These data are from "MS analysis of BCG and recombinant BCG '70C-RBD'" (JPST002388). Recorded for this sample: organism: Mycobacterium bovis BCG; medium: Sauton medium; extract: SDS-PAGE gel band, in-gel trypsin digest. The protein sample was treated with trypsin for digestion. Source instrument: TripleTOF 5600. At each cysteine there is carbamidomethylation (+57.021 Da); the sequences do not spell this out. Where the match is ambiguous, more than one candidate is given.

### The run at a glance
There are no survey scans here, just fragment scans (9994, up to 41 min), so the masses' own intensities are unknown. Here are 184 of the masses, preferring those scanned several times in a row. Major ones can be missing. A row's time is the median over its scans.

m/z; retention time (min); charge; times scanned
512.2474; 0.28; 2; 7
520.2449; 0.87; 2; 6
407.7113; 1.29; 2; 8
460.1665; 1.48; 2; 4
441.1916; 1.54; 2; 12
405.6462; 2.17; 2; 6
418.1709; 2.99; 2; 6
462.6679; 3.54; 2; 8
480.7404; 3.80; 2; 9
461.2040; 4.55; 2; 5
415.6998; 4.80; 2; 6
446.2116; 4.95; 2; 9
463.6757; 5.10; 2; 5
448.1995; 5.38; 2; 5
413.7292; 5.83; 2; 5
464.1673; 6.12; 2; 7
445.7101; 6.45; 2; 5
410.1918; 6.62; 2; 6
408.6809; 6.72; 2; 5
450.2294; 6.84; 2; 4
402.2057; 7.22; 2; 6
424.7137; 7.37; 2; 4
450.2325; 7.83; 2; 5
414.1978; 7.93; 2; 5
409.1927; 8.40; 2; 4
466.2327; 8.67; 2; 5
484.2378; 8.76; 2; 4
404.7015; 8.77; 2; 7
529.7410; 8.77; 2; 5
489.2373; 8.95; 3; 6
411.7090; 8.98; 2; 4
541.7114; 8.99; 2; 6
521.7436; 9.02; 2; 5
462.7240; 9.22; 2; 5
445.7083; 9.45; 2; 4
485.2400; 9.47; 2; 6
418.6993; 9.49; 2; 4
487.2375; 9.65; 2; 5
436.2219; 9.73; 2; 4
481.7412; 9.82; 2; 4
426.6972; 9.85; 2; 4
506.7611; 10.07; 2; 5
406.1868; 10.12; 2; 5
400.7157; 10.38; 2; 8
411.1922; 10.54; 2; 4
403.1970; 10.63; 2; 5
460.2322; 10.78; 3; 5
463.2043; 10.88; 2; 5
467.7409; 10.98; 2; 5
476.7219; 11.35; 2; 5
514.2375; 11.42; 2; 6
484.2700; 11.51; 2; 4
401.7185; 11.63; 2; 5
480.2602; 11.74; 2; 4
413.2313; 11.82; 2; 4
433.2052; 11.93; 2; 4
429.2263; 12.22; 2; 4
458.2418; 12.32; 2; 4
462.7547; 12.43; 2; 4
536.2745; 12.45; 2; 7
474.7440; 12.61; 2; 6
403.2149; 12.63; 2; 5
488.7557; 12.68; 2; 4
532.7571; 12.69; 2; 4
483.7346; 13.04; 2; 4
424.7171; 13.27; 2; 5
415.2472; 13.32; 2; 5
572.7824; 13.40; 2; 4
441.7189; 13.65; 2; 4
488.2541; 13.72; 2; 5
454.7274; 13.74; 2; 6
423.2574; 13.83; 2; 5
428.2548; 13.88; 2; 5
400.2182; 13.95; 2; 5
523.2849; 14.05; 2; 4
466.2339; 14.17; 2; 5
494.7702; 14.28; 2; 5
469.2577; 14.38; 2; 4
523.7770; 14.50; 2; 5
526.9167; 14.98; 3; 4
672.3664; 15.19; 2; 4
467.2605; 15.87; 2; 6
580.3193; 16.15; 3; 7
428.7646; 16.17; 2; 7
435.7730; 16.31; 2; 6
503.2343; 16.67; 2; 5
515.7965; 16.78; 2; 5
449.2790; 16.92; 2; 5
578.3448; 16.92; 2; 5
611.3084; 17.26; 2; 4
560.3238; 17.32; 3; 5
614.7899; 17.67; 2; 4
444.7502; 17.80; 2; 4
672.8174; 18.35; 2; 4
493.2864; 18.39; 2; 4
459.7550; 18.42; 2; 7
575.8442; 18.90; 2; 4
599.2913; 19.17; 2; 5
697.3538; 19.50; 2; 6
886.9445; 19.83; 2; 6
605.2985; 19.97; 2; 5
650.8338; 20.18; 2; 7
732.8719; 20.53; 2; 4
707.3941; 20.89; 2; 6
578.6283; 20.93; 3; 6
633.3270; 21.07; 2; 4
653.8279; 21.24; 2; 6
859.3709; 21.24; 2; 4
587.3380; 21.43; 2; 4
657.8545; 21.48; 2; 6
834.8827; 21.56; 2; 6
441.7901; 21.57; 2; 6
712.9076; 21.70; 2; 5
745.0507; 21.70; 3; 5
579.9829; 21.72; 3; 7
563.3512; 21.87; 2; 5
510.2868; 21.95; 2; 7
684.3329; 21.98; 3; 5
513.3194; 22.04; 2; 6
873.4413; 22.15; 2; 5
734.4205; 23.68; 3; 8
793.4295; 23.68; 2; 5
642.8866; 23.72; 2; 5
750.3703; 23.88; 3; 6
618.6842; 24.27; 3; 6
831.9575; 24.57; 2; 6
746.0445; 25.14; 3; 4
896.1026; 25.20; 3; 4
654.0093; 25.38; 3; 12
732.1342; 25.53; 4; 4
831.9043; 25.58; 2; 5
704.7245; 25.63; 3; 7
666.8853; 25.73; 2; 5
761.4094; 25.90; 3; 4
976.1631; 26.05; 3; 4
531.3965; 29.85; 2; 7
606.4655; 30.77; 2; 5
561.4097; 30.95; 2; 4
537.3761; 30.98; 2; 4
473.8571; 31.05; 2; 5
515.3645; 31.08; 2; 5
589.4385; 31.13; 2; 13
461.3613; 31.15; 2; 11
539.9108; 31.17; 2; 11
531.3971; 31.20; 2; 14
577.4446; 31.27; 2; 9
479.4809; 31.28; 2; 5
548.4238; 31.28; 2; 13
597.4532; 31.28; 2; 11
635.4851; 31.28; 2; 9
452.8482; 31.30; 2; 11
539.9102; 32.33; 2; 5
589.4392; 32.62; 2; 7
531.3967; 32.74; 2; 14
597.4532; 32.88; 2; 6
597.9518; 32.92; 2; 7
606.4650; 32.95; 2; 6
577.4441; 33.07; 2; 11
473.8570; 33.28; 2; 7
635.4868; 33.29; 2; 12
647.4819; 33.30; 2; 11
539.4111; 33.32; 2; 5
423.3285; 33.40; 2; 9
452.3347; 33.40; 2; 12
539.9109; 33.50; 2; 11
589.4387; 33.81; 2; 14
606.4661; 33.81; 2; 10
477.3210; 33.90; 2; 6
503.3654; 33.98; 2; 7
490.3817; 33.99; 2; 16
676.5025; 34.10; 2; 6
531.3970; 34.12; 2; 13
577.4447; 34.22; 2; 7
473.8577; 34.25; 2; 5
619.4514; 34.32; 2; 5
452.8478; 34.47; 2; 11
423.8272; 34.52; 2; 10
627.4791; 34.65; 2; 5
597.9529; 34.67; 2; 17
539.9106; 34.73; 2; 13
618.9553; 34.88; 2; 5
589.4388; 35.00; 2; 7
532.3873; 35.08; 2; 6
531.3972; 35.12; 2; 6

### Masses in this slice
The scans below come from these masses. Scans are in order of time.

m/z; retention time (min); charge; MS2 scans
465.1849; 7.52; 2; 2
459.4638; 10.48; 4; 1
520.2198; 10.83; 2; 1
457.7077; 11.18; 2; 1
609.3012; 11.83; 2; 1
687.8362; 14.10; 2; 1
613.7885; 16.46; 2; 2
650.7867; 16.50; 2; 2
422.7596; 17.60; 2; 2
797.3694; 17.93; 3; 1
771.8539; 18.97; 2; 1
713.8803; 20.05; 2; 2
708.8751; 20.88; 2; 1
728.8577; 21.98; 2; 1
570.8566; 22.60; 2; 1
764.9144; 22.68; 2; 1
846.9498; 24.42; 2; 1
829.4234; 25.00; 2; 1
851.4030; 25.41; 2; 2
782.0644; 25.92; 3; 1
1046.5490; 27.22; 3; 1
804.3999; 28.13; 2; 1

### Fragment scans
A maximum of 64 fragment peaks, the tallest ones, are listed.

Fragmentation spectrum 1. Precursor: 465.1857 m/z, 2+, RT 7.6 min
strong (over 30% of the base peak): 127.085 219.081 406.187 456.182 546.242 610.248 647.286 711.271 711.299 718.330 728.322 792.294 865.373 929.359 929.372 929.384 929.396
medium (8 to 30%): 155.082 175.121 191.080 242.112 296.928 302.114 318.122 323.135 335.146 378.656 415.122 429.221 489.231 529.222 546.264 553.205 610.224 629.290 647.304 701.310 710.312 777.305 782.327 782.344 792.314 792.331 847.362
Top hit: M[Oxidation]ATGM[Oxidation]ACR
Reliability: near certain
Marked peaks: 155.082 is b2-CH4SO | 175.121 is y1 | 191.080 is a2 | 219.081 is b2 | 302.114 is b3-H2O | 318.122 is y2-NH3 | 335.146 is y2 | 406.187 is y3 | 456.182 is prec-H2O++ | 489.231 is y4-CH4SO | 546.242 is y5-CH4SO | 553.205 is y4 | 610.248 is y5 | 647.286 is y6-CH4SO | 711.299 is y6 | 718.330 is y7-CH4SO | 782.327 is y7 | 929.372 is prec

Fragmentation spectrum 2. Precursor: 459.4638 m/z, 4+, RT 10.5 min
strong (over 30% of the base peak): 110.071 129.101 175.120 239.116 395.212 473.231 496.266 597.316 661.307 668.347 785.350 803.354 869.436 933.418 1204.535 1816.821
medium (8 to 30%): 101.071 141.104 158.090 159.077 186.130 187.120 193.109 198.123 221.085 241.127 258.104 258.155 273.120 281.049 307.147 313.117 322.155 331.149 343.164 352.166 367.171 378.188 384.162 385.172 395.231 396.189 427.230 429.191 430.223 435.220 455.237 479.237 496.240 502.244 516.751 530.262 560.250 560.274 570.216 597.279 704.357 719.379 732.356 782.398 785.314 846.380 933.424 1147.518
Top hit: SKGEAGTGDVSNATTHM[Oxidation]R
Reliability: near certain
Marked peaks: 110.071 is imm(H) | 158.090 is y1-NH3 | 175.120 is y1 | 198.123 is b2-H2O | 258.104 is GEA internal | 258.155 is y2-CH4SO | 273.120 is SNA internal | 307.147 is b7-H2O++ | 322.155 is y2 | 331.149 is y5++ | 385.172 is b4-NH3 | 395.212 is y3-CH4SO | 455.237 is b5-H2O | 473.231 is b5 | 496.266 is y4-CH4SO | 516.751 is y9++ | 530.262 is b6 | 560.250 is y4 | 597.316 is y5-CH4SO | 661.307 is y5 | 668.347 is y6-CH4SO | 732.356 is y6 | 782.398 is y7-CH4SO | 785.350 is b9-H2O | 803.354 is b9 | 846.380 is y7 | 933.418 is y8 | 1147.518 is y10 | 1204.535 is y11

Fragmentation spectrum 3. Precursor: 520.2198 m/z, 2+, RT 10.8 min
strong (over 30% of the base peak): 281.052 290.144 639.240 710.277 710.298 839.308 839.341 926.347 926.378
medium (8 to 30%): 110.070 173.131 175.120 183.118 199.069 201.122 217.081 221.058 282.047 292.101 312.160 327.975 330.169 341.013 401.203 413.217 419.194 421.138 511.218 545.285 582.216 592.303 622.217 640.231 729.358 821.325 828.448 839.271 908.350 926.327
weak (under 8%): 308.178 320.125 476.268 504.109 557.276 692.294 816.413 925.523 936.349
Top hit: ISEAGM[Dioxidation]EDR
Reliability: very likely
Marked peaks: 173.131 is a2 | 175.120 is y1 | 183.118 is b2-H2O | 199.069 is SE-H2O internal | 201.122 is b2 | 217.081 is SE internal | 221.058 is GM[Dioxidation] internal | 290.144 is y2 | 292.101 is AGM[Dioxidation] internal | 312.160 is b3-H2O | 320.125 is y5++ | 330.169 is b3 | 401.203 is b4 | 419.194 is y3 | 421.138 is EAGM[Dioxidation] internal | 511.218 is prec-H2O++ | 582.216 is y4 | 622.217 is y5-NH3 | 639.240 is y5 | 710.277 is y6 | 821.325 is y7-H2O | 839.308 is y7 | 908.350 is y8-H2O | 926.347 is y8

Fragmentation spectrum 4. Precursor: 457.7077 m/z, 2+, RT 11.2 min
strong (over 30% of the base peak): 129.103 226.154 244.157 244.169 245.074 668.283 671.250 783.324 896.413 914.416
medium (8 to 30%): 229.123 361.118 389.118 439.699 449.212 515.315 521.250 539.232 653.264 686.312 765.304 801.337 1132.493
Top hit: no confident match

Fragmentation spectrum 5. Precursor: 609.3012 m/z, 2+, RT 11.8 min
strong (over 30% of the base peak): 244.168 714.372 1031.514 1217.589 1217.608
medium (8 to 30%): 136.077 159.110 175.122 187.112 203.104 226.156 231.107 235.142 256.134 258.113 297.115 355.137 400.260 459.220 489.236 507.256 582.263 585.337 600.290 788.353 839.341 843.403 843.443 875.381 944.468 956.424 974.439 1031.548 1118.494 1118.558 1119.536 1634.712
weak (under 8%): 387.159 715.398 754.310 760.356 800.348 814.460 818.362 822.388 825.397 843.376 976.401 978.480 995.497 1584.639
Top hit: VSSTEEGQGVPK
Reliability: near certain
Marked peaks: 159.110 is a2 | 187.112 is b2 | 226.156 is y2-H2O | 244.168 is y2 | 256.134 is b3-H2O | 400.260 is y4 | 507.256 is y10-H2O++ | 585.337 is y6 | 600.290 is prec-H2O++ | 714.372 is y7 | 800.348 is b8-H2O | 818.362 is b8 | 825.397 is y8-H2O | 843.403 is y8 | 875.381 is b9 | 944.468 is y9 | 956.424 is b10-H2O | 974.439 is b10 | 1031.514 is y10 | 1118.558 is y11 | 1217.608 is prec

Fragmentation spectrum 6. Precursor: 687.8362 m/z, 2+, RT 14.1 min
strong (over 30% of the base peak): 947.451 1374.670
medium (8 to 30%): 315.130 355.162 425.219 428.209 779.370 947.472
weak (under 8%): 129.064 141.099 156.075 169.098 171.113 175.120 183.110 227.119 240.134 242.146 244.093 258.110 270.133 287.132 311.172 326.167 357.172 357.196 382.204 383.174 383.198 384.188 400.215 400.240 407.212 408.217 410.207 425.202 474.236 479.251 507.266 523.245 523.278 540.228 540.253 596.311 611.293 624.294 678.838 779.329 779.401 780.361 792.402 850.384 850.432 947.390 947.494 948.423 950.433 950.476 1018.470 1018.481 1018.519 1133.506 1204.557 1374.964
Top hit: IGADAPAPAADPTAH
Reliability: near certain
Marked peaks: 156.075 is y1 | 171.113 is b2 | 227.119 is y2 | 240.134 is APA internal | 242.146 is b3 | 244.093 is GAD internal | 258.110 is ADA internal | 311.172 is APAA internal | 315.130 is GADA internal | 355.162 is ADAP internal | 357.172 is b4 | 400.215 is a5 | 407.212 is y4-H2O | 410.207 is b5-H2O | 425.219 is y4 | 428.209 is b5 | 474.236 is y10++ | 507.266 is b6-H2O | 523.245 is PAPAAD internal | 540.253 is y5 | 596.311 is b7 | 611.293 is y6 | 678.838 is prec-H2O++ | 779.370 is y8 | 780.361 is y8 iso1 | 850.384 is y9 | 947.451 is y10 | 950.476 is b11 | 1018.481 is y11 | 1133.506 is y12 | 1204.557 is y13 | 1374.670 is prec

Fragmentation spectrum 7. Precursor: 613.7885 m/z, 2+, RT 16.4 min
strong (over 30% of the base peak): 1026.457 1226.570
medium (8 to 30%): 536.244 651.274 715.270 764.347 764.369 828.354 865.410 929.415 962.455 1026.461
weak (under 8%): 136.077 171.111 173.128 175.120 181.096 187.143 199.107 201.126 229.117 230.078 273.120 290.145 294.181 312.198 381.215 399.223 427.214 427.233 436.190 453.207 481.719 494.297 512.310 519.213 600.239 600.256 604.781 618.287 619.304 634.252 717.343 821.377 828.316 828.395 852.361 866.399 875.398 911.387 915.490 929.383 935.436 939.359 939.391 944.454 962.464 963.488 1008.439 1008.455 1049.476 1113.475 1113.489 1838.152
Top hit: LSPTIDM[Oxidation]YDR
Reliability: near certain
Marked peaks: 136.077 is imm(Y) | 171.111 is PT-CO internal | 173.128 is a2 | 175.120 is y1 | 181.096 is PT-H2O internal | 199.107 is PT internal | 201.126 is b2 | 229.117 is ID internal | 273.120 is y2-NH3 | 290.145 is y2 | 381.215 is b4-H2O | 399.223 is b4 | 427.214 is PTID internal | 436.190 is y3-NH3 | 453.207 is y3 | 494.297 is b5-H2O | 512.310 is b5 | 536.244 is y4-CH4SO | 600.239 is y4 | 604.781 is prec-H2O++ | 651.274 is y5-CH4SO | 715.270 is y5 | 764.347 is y6-CH4SO | 828.354 is y6 | 865.410 is y7-CH4SO | 866.399 is y7-CH4SO iso1 | 911.387 is y7-H2O | 929.415 is y7 | 962.455 is y8-CH4SO | 1008.439 is y8-H2O | 1026.457 is y8 | 1049.476 is y9-CH4SO | 1113.489 is y9 | 1226.570 is prec

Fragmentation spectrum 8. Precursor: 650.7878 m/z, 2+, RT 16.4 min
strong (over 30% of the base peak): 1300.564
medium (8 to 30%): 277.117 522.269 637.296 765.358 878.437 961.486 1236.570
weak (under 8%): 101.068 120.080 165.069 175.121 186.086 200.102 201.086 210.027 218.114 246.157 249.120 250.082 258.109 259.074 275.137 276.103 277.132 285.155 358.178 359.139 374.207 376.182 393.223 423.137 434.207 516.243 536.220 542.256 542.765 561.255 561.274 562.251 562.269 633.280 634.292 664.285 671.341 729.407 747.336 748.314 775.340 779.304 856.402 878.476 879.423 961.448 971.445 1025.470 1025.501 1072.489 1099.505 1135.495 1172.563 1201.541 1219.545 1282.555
Top hit: M[Oxidation]QM[Oxidation]LQDEFAR
Reliability: near certain
Marked peaks: 120.080 is imm(F) | 175.121 is y1 | 246.157 is y2 | 259.074 is b2-NH3 | 276.103 is b2 | 359.139 is b3-CH4SO | 393.223 is y3 | 423.137 is b3 | 522.269 is y4 | 536.220 is b4 | 637.296 is y5 | 664.285 is b5 | 747.336 is y6-H2O | 748.314 is y6-NH3 | 765.358 is y6 | 779.304 is b6 | 878.437 is y7 | 961.486 is y8-CH4SO | 1025.470 is y8 | 1300.564 is prec

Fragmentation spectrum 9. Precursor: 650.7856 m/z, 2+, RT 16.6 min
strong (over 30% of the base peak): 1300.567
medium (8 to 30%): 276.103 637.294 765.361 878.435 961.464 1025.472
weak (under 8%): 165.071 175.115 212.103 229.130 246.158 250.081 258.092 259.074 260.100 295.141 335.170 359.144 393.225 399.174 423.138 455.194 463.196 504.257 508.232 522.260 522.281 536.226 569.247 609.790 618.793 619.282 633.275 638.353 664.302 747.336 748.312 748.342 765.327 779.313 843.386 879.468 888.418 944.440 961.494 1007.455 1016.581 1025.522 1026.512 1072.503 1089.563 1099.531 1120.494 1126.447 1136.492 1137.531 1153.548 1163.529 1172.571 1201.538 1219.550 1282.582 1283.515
The same precursor as scan 8 and at about the same time. Recurring here: that scan's y1, y2, y3, y4, y5, y6, y7 and y8.
Top hit: M[Oxidation]QM[Oxidation]LQDEFAR
Reliability: near certain
Marked peaks: 175.115 is y1 | 212.103 is b2-CH4SO | 229.130 is y2-NH3 | 246.158 is y2 | 258.092 is b2-H2O | 259.074 is b2-NH3 | 276.103 is b2 | 359.144 is b3-CH4SO | 393.225 is y3 | 423.138 is b3 | 504.257 is y4-H2O | 508.232 is a4 | 522.260 is y4 | 536.226 is b4 | 618.793 is prec-CH4SO++ | 619.282 is y5-H2O | 637.294 is y5 | 664.302 is b5 | 747.336 is y6-H2O | 748.312 is y6-NH3 | 765.361 is y6 | 779.313 is b6 | 878.435 is y7 | 961.464 is y8-CH4SO | 1007.455 is y8-H2O | 1025.472 is y8 | 1126.447 is b9 | 1136.492 is y9-NH3 | 1153.548 is y9 | 1300.567 is prec

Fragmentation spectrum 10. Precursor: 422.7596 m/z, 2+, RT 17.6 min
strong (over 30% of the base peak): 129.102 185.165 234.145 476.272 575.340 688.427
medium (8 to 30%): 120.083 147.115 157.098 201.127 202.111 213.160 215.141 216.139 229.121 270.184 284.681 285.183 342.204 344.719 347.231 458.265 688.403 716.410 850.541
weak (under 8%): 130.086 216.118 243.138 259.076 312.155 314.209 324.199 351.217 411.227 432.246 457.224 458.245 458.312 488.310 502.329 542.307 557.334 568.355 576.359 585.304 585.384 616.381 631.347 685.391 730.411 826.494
Top hit: GVLVELSK
Reliability: near certain
Marked peaks: 129.102 is a2 | 130.086 is y1-NH3 | 147.115 is y1 | 157.098 is b2 | 185.165 is VL-CO internal | 201.127 is LS internal | 213.160 is VL internal | 215.141 is EL-CO internal | 216.139 is y2-H2O | 229.121 is VE internal | 234.145 is y2 | 243.138 is EL internal | 270.184 is b3 | 324.199 is LVE-H2O internal | 342.204 is LVE internal | 344.719 is y6++ | 347.231 is y3 | 458.265 is y4-H2O | 476.272 is y4 | 557.334 is y5-H2O | 575.340 is y5 | 688.427 is y6

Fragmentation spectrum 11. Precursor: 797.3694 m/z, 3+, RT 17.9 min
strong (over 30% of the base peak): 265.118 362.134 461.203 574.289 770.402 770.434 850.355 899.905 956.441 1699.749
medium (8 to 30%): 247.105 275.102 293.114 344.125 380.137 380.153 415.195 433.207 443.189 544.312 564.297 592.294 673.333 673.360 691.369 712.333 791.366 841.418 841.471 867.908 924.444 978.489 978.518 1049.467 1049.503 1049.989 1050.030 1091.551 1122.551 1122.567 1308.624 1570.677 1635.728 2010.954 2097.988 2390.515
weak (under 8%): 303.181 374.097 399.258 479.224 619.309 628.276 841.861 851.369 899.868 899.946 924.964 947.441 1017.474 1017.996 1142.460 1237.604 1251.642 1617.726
Top hit: EYSVLVEM[Oxidation]DADGSHAPEQLQR
Reliability: near certain
Marked peaks: 265.118 is a2 | 275.102 is b2-H2O | 293.114 is b2 | 303.181 is y2 | 362.134 is b3-H2O | 380.153 is b3 | 399.258 is SVLV internal | 461.203 is b4-H2O | 479.224 is b4 | 544.312 is y4 | 564.297 is a5 | 574.289 is b5-H2O | 592.294 is b5 | 619.309 is y11++ | 673.360 is y5 | 691.369 is b6 | 712.333 is y13++ | 770.402 is y6 | 791.366 is prec-H2O+++ | 841.471 is y7 | 841.861 is y15-NH3++ | 850.355 is y15++ | 867.908 is y16-CH4SO++ | 899.905 is y16++ | 924.444 is y17-CH4SO++ | 947.441 is y17-H2O++ | 956.441 is y17++ | 978.518 is y8 | 1049.503 is y19++ | 1049.989 is y19++ iso1 | 1122.551 is y20-NH3++ | 1122.567 is y10 | 1237.604 is y11 | 1308.624 is y12 | 1570.677 is y14 | 1635.728 is y15-CH4SO | 1699.749 is y15 | 2010.954 is y18 | 2097.988 is y19

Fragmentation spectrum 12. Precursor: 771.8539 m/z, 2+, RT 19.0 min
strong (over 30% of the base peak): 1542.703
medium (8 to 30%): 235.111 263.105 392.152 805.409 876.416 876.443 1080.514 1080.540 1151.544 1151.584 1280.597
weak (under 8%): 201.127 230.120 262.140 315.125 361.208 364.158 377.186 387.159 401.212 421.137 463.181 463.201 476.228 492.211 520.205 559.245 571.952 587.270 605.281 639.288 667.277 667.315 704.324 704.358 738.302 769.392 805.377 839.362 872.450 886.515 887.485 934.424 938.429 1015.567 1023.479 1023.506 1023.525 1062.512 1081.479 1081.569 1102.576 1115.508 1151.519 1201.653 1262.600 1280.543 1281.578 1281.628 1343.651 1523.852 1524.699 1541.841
Top hit: M[Dioxidation]VEAGFATVEDVDK
Reliability: very likely
Marked peaks: 201.127 is TV internal | 235.111 is a2 | 262.140 is y2 | 263.105 is b2 | 361.208 is y3 | 364.158 is a3 | 377.186 is GFAT internal | 392.152 is b3 | 463.181 is b4 | 476.228 is y4 | 492.211 is a5 | 520.205 is b5 | 587.270 is y5-H2O | 605.281 is y5 | 639.288 is a6 | 667.277 is b6 | 704.358 is y6 | 738.302 is b7 | 805.409 is y7 | 839.362 is b8 | 876.443 is y8 | 938.429 is b9 | 1023.506 is y9 | 1062.512 is y10-H2O | 1080.514 is y10 | 1151.544 is y11 | 1262.600 is y12-H2O | 1280.597 is y12 | 1281.578 is b12 | 1542.703 is prec

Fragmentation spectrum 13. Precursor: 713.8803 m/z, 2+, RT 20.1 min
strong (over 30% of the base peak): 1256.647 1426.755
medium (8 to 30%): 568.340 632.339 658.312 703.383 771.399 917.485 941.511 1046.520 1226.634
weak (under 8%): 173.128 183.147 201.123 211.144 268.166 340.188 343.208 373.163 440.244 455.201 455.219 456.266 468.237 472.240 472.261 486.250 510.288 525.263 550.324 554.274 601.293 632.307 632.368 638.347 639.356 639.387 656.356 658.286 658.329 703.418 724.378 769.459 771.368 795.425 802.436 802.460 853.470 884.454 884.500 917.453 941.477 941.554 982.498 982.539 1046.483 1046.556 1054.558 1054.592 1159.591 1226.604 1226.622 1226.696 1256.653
Top hit: TVGDLGLIGEEPAR
Reliability: near certain
Marked peaks: 173.128 is a2 | 201.123 is b2 | 343.208 is y3 | 373.163 is b4 | 455.219 is y4-NH3 | 468.237 is b5-H2O | 472.261 is y4 | 486.250 is b5 | 525.263 is b6-H2O | 601.293 is y5 | 638.347 is b7-H2O | 656.356 is b7 | 658.312 is y6 | 769.459 is b8 | 771.399 is y7 | 884.500 is y8 | 941.511 is y9 | 1054.592 is y10 | 1226.634 is y12 | 1426.755 is prec

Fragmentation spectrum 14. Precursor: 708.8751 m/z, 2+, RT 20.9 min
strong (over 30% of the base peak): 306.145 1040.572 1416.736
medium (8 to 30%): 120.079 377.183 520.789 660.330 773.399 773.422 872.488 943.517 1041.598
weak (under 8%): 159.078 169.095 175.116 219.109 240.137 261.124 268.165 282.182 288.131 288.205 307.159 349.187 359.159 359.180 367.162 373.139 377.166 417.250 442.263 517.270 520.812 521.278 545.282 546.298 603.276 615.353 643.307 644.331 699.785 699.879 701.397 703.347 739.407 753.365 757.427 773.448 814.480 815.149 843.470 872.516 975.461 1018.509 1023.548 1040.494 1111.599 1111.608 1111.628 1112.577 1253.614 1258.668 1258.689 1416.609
Top hit: SAFAPAVLNEEIR
Reliability: near certain
Marked peaks: 120.079 is imm(F) | 159.078 is b2 | 169.095 is AP internal | 175.116 is y1 | 219.109 is AF internal | 240.137 is APA internal | 268.165 is PAV internal | 288.131 is b3-H2O | 288.205 is y2 | 306.145 is b3 | 349.187 is a4 | 359.180 is b4-H2O | 373.139 is NEE internal | 377.183 is b4 | 417.250 is y3 | 520.789 is y9++ | 545.282 is b6 | 546.298 is y4 | 643.307 is y5-NH3 | 644.331 is b7 | 660.330 is y5 | 699.879 is prec-H2O++ | 739.407 is b8-H2O | 757.427 is b8 | 773.422 is y6 | 872.488 is y7 | 943.517 is y8 | 1023.548 is y9-NH3 | 1040.572 is y9 | 1111.608 is y10 | 1258.689 is y11 | 1416.736 is prec

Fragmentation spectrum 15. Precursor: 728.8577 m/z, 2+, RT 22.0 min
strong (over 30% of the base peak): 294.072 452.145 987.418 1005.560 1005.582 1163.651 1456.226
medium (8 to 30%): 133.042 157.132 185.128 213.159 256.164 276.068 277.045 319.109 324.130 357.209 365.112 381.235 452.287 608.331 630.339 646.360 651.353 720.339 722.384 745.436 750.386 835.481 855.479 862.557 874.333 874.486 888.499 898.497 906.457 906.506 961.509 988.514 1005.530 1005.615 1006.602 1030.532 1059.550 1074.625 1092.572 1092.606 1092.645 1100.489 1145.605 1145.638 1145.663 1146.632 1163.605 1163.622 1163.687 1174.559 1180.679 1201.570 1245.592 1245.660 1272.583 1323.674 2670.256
Top hit: ALATLIDHAVSACD
Reliability: near certain
Marked peaks: 133.042 is imm(C(cam)) | 157.132 is a2 | 185.128 is b2 | 256.164 is b3 | 276.068 is y2-H2O | 294.072 is y2 | 319.109 is SAC internal | 324.130 is DHA internal | 357.209 is b4 | 365.112 is y3 | 452.145 is y4 | 452.287 is b5-H2O | 720.339 is prec-NH3++ | 835.481 is b8 | 874.333 is y8 | 888.499 is b9-H2O | 906.506 is b9 | 987.418 is y9 | 1005.582 is b10 | 1006.602 is b10 iso1 | 1092.606 is b11 | 1100.489 is y10 | 1145.638 is b12-H2O | 1163.651 is b12 | 1201.570 is y11 | 1272.583 is y12 | 1323.674 is b13

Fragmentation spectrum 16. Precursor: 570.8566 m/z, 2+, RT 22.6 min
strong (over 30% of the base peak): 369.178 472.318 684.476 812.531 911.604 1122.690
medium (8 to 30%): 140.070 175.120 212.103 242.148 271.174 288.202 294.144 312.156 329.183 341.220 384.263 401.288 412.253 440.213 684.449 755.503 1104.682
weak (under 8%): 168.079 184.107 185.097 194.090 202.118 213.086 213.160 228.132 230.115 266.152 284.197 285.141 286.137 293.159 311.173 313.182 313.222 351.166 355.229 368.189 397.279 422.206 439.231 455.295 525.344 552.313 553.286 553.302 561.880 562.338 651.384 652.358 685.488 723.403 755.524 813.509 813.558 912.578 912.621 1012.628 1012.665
Top hit: QTVGALVAIIR
Reliability: near certain
Marked peaks: 175.120 is y1 | 202.118 is a2 | 212.103 is b2-H2O | 213.086 is b2-NH3 | 213.160 is LV internal | 228.132 is VGA internal | 230.115 is b2 | 242.148 is GAL internal | 271.174 is y2-NH3 | 284.197 is ALV internal | 288.202 is y2 | 311.173 is b3-H2O | 312.156 is b3-NH3 | 329.183 is b3 | 341.220 is VGAL internal | 355.229 is ALVA internal | 368.189 is b4-H2O | 369.178 is b4-NH3 | 384.263 is y3-NH3 | 397.279 is LVAI internal | 401.288 is y3 | 439.231 is b5-H2O | 440.213 is b5-NH3 | 455.295 is y4-NH3 | 472.318 is y4 | 552.313 is b6-H2O | 553.302 is b6-NH3 | 562.338 is prec-NH3++ | 651.384 is b7-H2O | 652.358 is b7-NH3 | 684.476 is y6 | 685.488 is y6 iso1 | 723.403 is b8-NH3 | 755.524 is y7 | 812.531 is y8 | 911.604 is y9 | 912.621 is y9 iso1 | 1012.665 is y10

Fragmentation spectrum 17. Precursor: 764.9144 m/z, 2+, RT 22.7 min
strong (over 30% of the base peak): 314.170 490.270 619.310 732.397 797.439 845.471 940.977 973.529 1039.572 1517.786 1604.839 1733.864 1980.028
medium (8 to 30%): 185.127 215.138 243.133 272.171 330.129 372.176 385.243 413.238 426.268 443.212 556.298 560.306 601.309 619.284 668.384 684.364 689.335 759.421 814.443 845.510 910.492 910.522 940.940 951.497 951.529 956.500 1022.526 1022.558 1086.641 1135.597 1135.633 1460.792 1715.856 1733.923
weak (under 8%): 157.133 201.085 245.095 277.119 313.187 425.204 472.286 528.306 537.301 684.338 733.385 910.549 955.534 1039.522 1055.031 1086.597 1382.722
Top hit: LEEALQILEPM[Oxidation]VK
Reliability: near certain
Marked peaks: 157.133 is AL-CO internal | 185.127 is AL internal | 201.085 is EA internal | 215.138 is a2 | 243.133 is b2 | 245.095 is PM[Oxidation] internal | 313.187 is ALQ internal | 314.170 is EAL internal | 330.129 is EEA internal | 372.176 is b3 | 425.204 is b4-H2O | 426.268 is y4-CH4SO | 443.212 is b4 | 490.270 is y4 | 528.306 is a5 | 556.298 is b5 | 601.309 is y5-H2O | 619.310 is y5 | 684.364 is b6 | 732.397 is y6 | 797.439 is b7 | 845.471 is y7 | 910.522 is b8 | 955.534 is y8-H2O | 956.500 is y8-NH3 | 973.529 is y8 | 1022.526 is b9-NH3 | 1039.572 is b9 | 1086.641 is y9 | 1382.722 is b12

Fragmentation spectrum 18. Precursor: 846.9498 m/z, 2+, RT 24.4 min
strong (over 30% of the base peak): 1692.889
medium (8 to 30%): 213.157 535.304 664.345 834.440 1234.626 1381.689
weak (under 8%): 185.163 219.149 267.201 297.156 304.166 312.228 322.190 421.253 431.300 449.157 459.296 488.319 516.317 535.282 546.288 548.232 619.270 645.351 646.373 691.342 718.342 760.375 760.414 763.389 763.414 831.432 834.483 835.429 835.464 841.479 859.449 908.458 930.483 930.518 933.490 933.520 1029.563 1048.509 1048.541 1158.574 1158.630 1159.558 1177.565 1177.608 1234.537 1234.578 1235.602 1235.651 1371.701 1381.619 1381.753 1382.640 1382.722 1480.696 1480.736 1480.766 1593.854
Top hit: VLVFGEDVAVEGGVFR
Reliability: near certain
Marked peaks: 185.163 is a2 | 213.157 is b2 | 304.166 is VFG internal | 312.228 is b3 | 322.190 is y2 | 421.253 is y3 | 431.300 is a4 | 459.296 is b4 | 488.319 is a5 | 516.317 is b5 | 535.304 is y5 | 645.351 is b6 | 664.345 is y6 | 691.342 is y13++ | 760.375 is b7 | 763.414 is y7 | 834.440 is y8 | 841.479 is b8-H2O | 859.449 is b8 | 930.483 is b9 | 933.520 is y9 | 1029.563 is b10 | 1048.541 is y10 | 1158.630 is b11 | 1159.558 is y11-H2O | 1177.565 is y11 | 1234.626 is y12 | 1371.701 is b14 | 1381.689 is y13 | 1480.736 is y14 | 1593.854 is y15 | 1692.889 is prec

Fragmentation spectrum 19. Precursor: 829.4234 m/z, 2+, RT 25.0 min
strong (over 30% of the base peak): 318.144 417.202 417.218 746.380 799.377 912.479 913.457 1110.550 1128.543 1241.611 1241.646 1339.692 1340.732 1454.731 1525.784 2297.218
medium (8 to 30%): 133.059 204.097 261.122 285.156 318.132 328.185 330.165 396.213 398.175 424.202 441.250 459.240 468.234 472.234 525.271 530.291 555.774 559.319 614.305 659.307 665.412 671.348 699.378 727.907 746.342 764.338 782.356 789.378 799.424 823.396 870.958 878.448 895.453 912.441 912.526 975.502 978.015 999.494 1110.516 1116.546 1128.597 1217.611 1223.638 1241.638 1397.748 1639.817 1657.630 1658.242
Top hit: QAQITQEISEIVGGAN
Reliability: near certain
Marked peaks: 133.059 is y1 | 204.097 is y2 | 261.122 is y3 | 285.156 is VGGA internal | 318.144 is y4 | 330.165 is EIS internal | 417.202 is y5 | 441.250 is b4 | 472.234 is ITQE internal | 525.271 is b5-NH3 | 530.291 is y6 | 746.380 is y8 | 782.356 is b7-NH3 | 799.377 is b7 | 895.453 is b8-NH3 | 912.479 is b8 | 999.494 is b9 | 1110.550 is b10-H2O | 1116.546 is y11 | 1128.543 is b10 | 1217.611 is y12 | 1223.638 is b11-H2O | 1241.638 is b11 | 1340.732 is b12 | 1397.748 is b13 | 1454.731 is b14 | 1525.784 is b15

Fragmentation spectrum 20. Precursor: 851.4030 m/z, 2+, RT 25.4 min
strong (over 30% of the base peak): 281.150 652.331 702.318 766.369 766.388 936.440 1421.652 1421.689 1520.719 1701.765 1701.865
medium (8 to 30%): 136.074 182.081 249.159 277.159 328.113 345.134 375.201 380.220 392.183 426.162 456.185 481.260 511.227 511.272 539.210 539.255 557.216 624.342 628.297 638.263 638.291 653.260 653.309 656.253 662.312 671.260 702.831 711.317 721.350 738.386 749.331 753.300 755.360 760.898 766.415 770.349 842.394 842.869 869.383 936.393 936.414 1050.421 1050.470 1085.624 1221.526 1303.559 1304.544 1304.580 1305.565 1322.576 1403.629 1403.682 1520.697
Top hit: LYDFINPDDQTVVY
Reliability: near certain
Marked peaks: 136.074 is imm(Y) | 182.081 is y1 | 249.159 is a2 | 277.159 is b2 | 281.150 is y2 | 328.113 is PDD internal | 345.134 is DQT internal | 375.201 is FIN internal | 380.220 is y3 | 392.183 is b3 | 426.162 is YDF internal | 481.260 is y4 | 539.255 is b4 | 557.216 is PDDQT internal | 624.342 is a5 | 652.331 is b5 | 738.386 is a6 | 749.331 is b6-NH3 | 766.369 is b6 | 842.394 is prec-H2O++ | 842.869 is prec-NH3++ | 936.440 is y8 | 1050.470 is y9 | 1221.526 is b10 | 1304.580 is b11-H2O | 1305.565 is b11-NH3 | 1322.576 is b11 | 1403.629 is b12-H2O | 1421.652 is b12 | 1520.719 is b13

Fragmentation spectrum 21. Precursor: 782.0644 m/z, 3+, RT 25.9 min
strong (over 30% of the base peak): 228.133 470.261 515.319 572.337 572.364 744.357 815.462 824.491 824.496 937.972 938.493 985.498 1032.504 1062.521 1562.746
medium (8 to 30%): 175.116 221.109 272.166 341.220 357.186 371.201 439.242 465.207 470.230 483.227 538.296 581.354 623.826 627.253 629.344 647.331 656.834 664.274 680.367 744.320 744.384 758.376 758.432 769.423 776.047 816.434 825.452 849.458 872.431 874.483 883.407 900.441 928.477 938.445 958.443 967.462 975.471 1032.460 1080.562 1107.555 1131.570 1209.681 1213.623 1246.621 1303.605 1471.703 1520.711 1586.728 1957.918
Top hit: LNLEPGM[Oxidation]TLLDVGCGWGGALVR
Reliability: near certain
Marked peaks: 175.116 is y1 | 228.133 is b2 | 341.220 is b3 | 371.201 is y7-NH3++ | 470.261 is b4 | 515.319 is y5 | 572.364 is y6 | 623.826 is y12++ | 680.367 is y13++ | 758.432 is y7 | 776.047 is prec-H2O+++ | 815.462 is y8 | 872.431 is b8 | 937.972 is y18++ | 958.443 is y9-NH3 | 967.462 is b9-H2O | 975.471 is y9 | 985.498 is b9 | 1032.504 is y10 | 1080.562 is b10-H2O | 1107.555 is y21-NH3++ | 1131.570 is y11 | 1213.623 is b11 | 1246.621 is y12 | 1586.728 is b15 | 1957.918 is b19

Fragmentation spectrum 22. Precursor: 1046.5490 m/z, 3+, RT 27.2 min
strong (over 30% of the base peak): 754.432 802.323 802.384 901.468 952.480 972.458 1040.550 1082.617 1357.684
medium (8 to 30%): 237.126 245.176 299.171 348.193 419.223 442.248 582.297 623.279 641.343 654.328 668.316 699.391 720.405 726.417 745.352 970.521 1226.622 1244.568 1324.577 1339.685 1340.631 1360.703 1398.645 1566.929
Top hit: ITPTEVLSAAVADAGVATLINASAVGYYGNTK
Reliability: very likely
Marked peaks: 299.171 is INA internal | 419.223 is y4 | 582.297 is y5 | 641.343 is b6 | 745.352 is y6 | 754.432 is b7 | 802.384 is y7 | 901.468 is y8 | 972.458 is y9 | 1040.550 is prec-H2O+++ | 1082.617 is b11 | 1226.622 is y12-H2O | 1244.568 is y12 | 1339.685 is b14 | 1340.631 is y13-NH3 | 1357.684 is y13

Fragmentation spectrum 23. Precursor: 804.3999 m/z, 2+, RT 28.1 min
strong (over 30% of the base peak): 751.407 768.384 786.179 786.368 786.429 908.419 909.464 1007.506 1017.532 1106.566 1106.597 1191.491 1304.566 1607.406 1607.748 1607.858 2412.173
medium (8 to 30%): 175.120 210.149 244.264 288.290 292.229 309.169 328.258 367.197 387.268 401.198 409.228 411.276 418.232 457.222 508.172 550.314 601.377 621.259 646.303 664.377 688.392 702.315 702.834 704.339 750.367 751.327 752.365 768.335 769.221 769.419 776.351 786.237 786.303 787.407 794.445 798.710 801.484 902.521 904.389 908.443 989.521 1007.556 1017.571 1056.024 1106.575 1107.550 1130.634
Top hit: not identified

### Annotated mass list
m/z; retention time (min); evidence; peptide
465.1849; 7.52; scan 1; M[Oxidation]ATGM[Oxidation]ACR
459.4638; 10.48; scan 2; SKGEAGTGDVSNATTHM[Oxidation]R
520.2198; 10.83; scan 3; ISEAGM[Dioxidation]EDR
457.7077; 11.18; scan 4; unlabelled
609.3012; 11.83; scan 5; VSSTEEGQGVPK
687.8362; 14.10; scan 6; IGADAPAPAADPTAH
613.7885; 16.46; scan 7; LSPTIDM[Oxidation]YDR
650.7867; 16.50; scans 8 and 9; M[Oxidation]QM[Oxidation]LQDEFAR
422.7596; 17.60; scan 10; GVLVELSK
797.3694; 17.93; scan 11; EYSVLVEM[Oxidation]DADGSHAPEQLQR
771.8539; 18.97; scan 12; M[Dioxidation]VEAGFATVEDVDK
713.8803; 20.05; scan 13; TVGDLGLIGEEPAR
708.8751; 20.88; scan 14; SAFAPAVLNEEIR
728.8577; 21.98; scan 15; ALATLIDHAVSACD
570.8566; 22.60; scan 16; QTVGALVAIIR
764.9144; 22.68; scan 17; LEEALQILEPM[Oxidation]VK
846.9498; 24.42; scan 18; VLVFGEDVAVEGGVFR
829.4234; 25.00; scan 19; QAQITQEISEIVGGAN
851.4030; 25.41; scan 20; LYDFINPDDQTVVY
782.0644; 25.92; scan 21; LNLEPGM[Oxidation]TLLDVGCGWGGALVR
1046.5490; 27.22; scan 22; ITPTEVLSAAVADAGVATLINASAVGYYGNTK
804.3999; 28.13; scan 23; unlabelled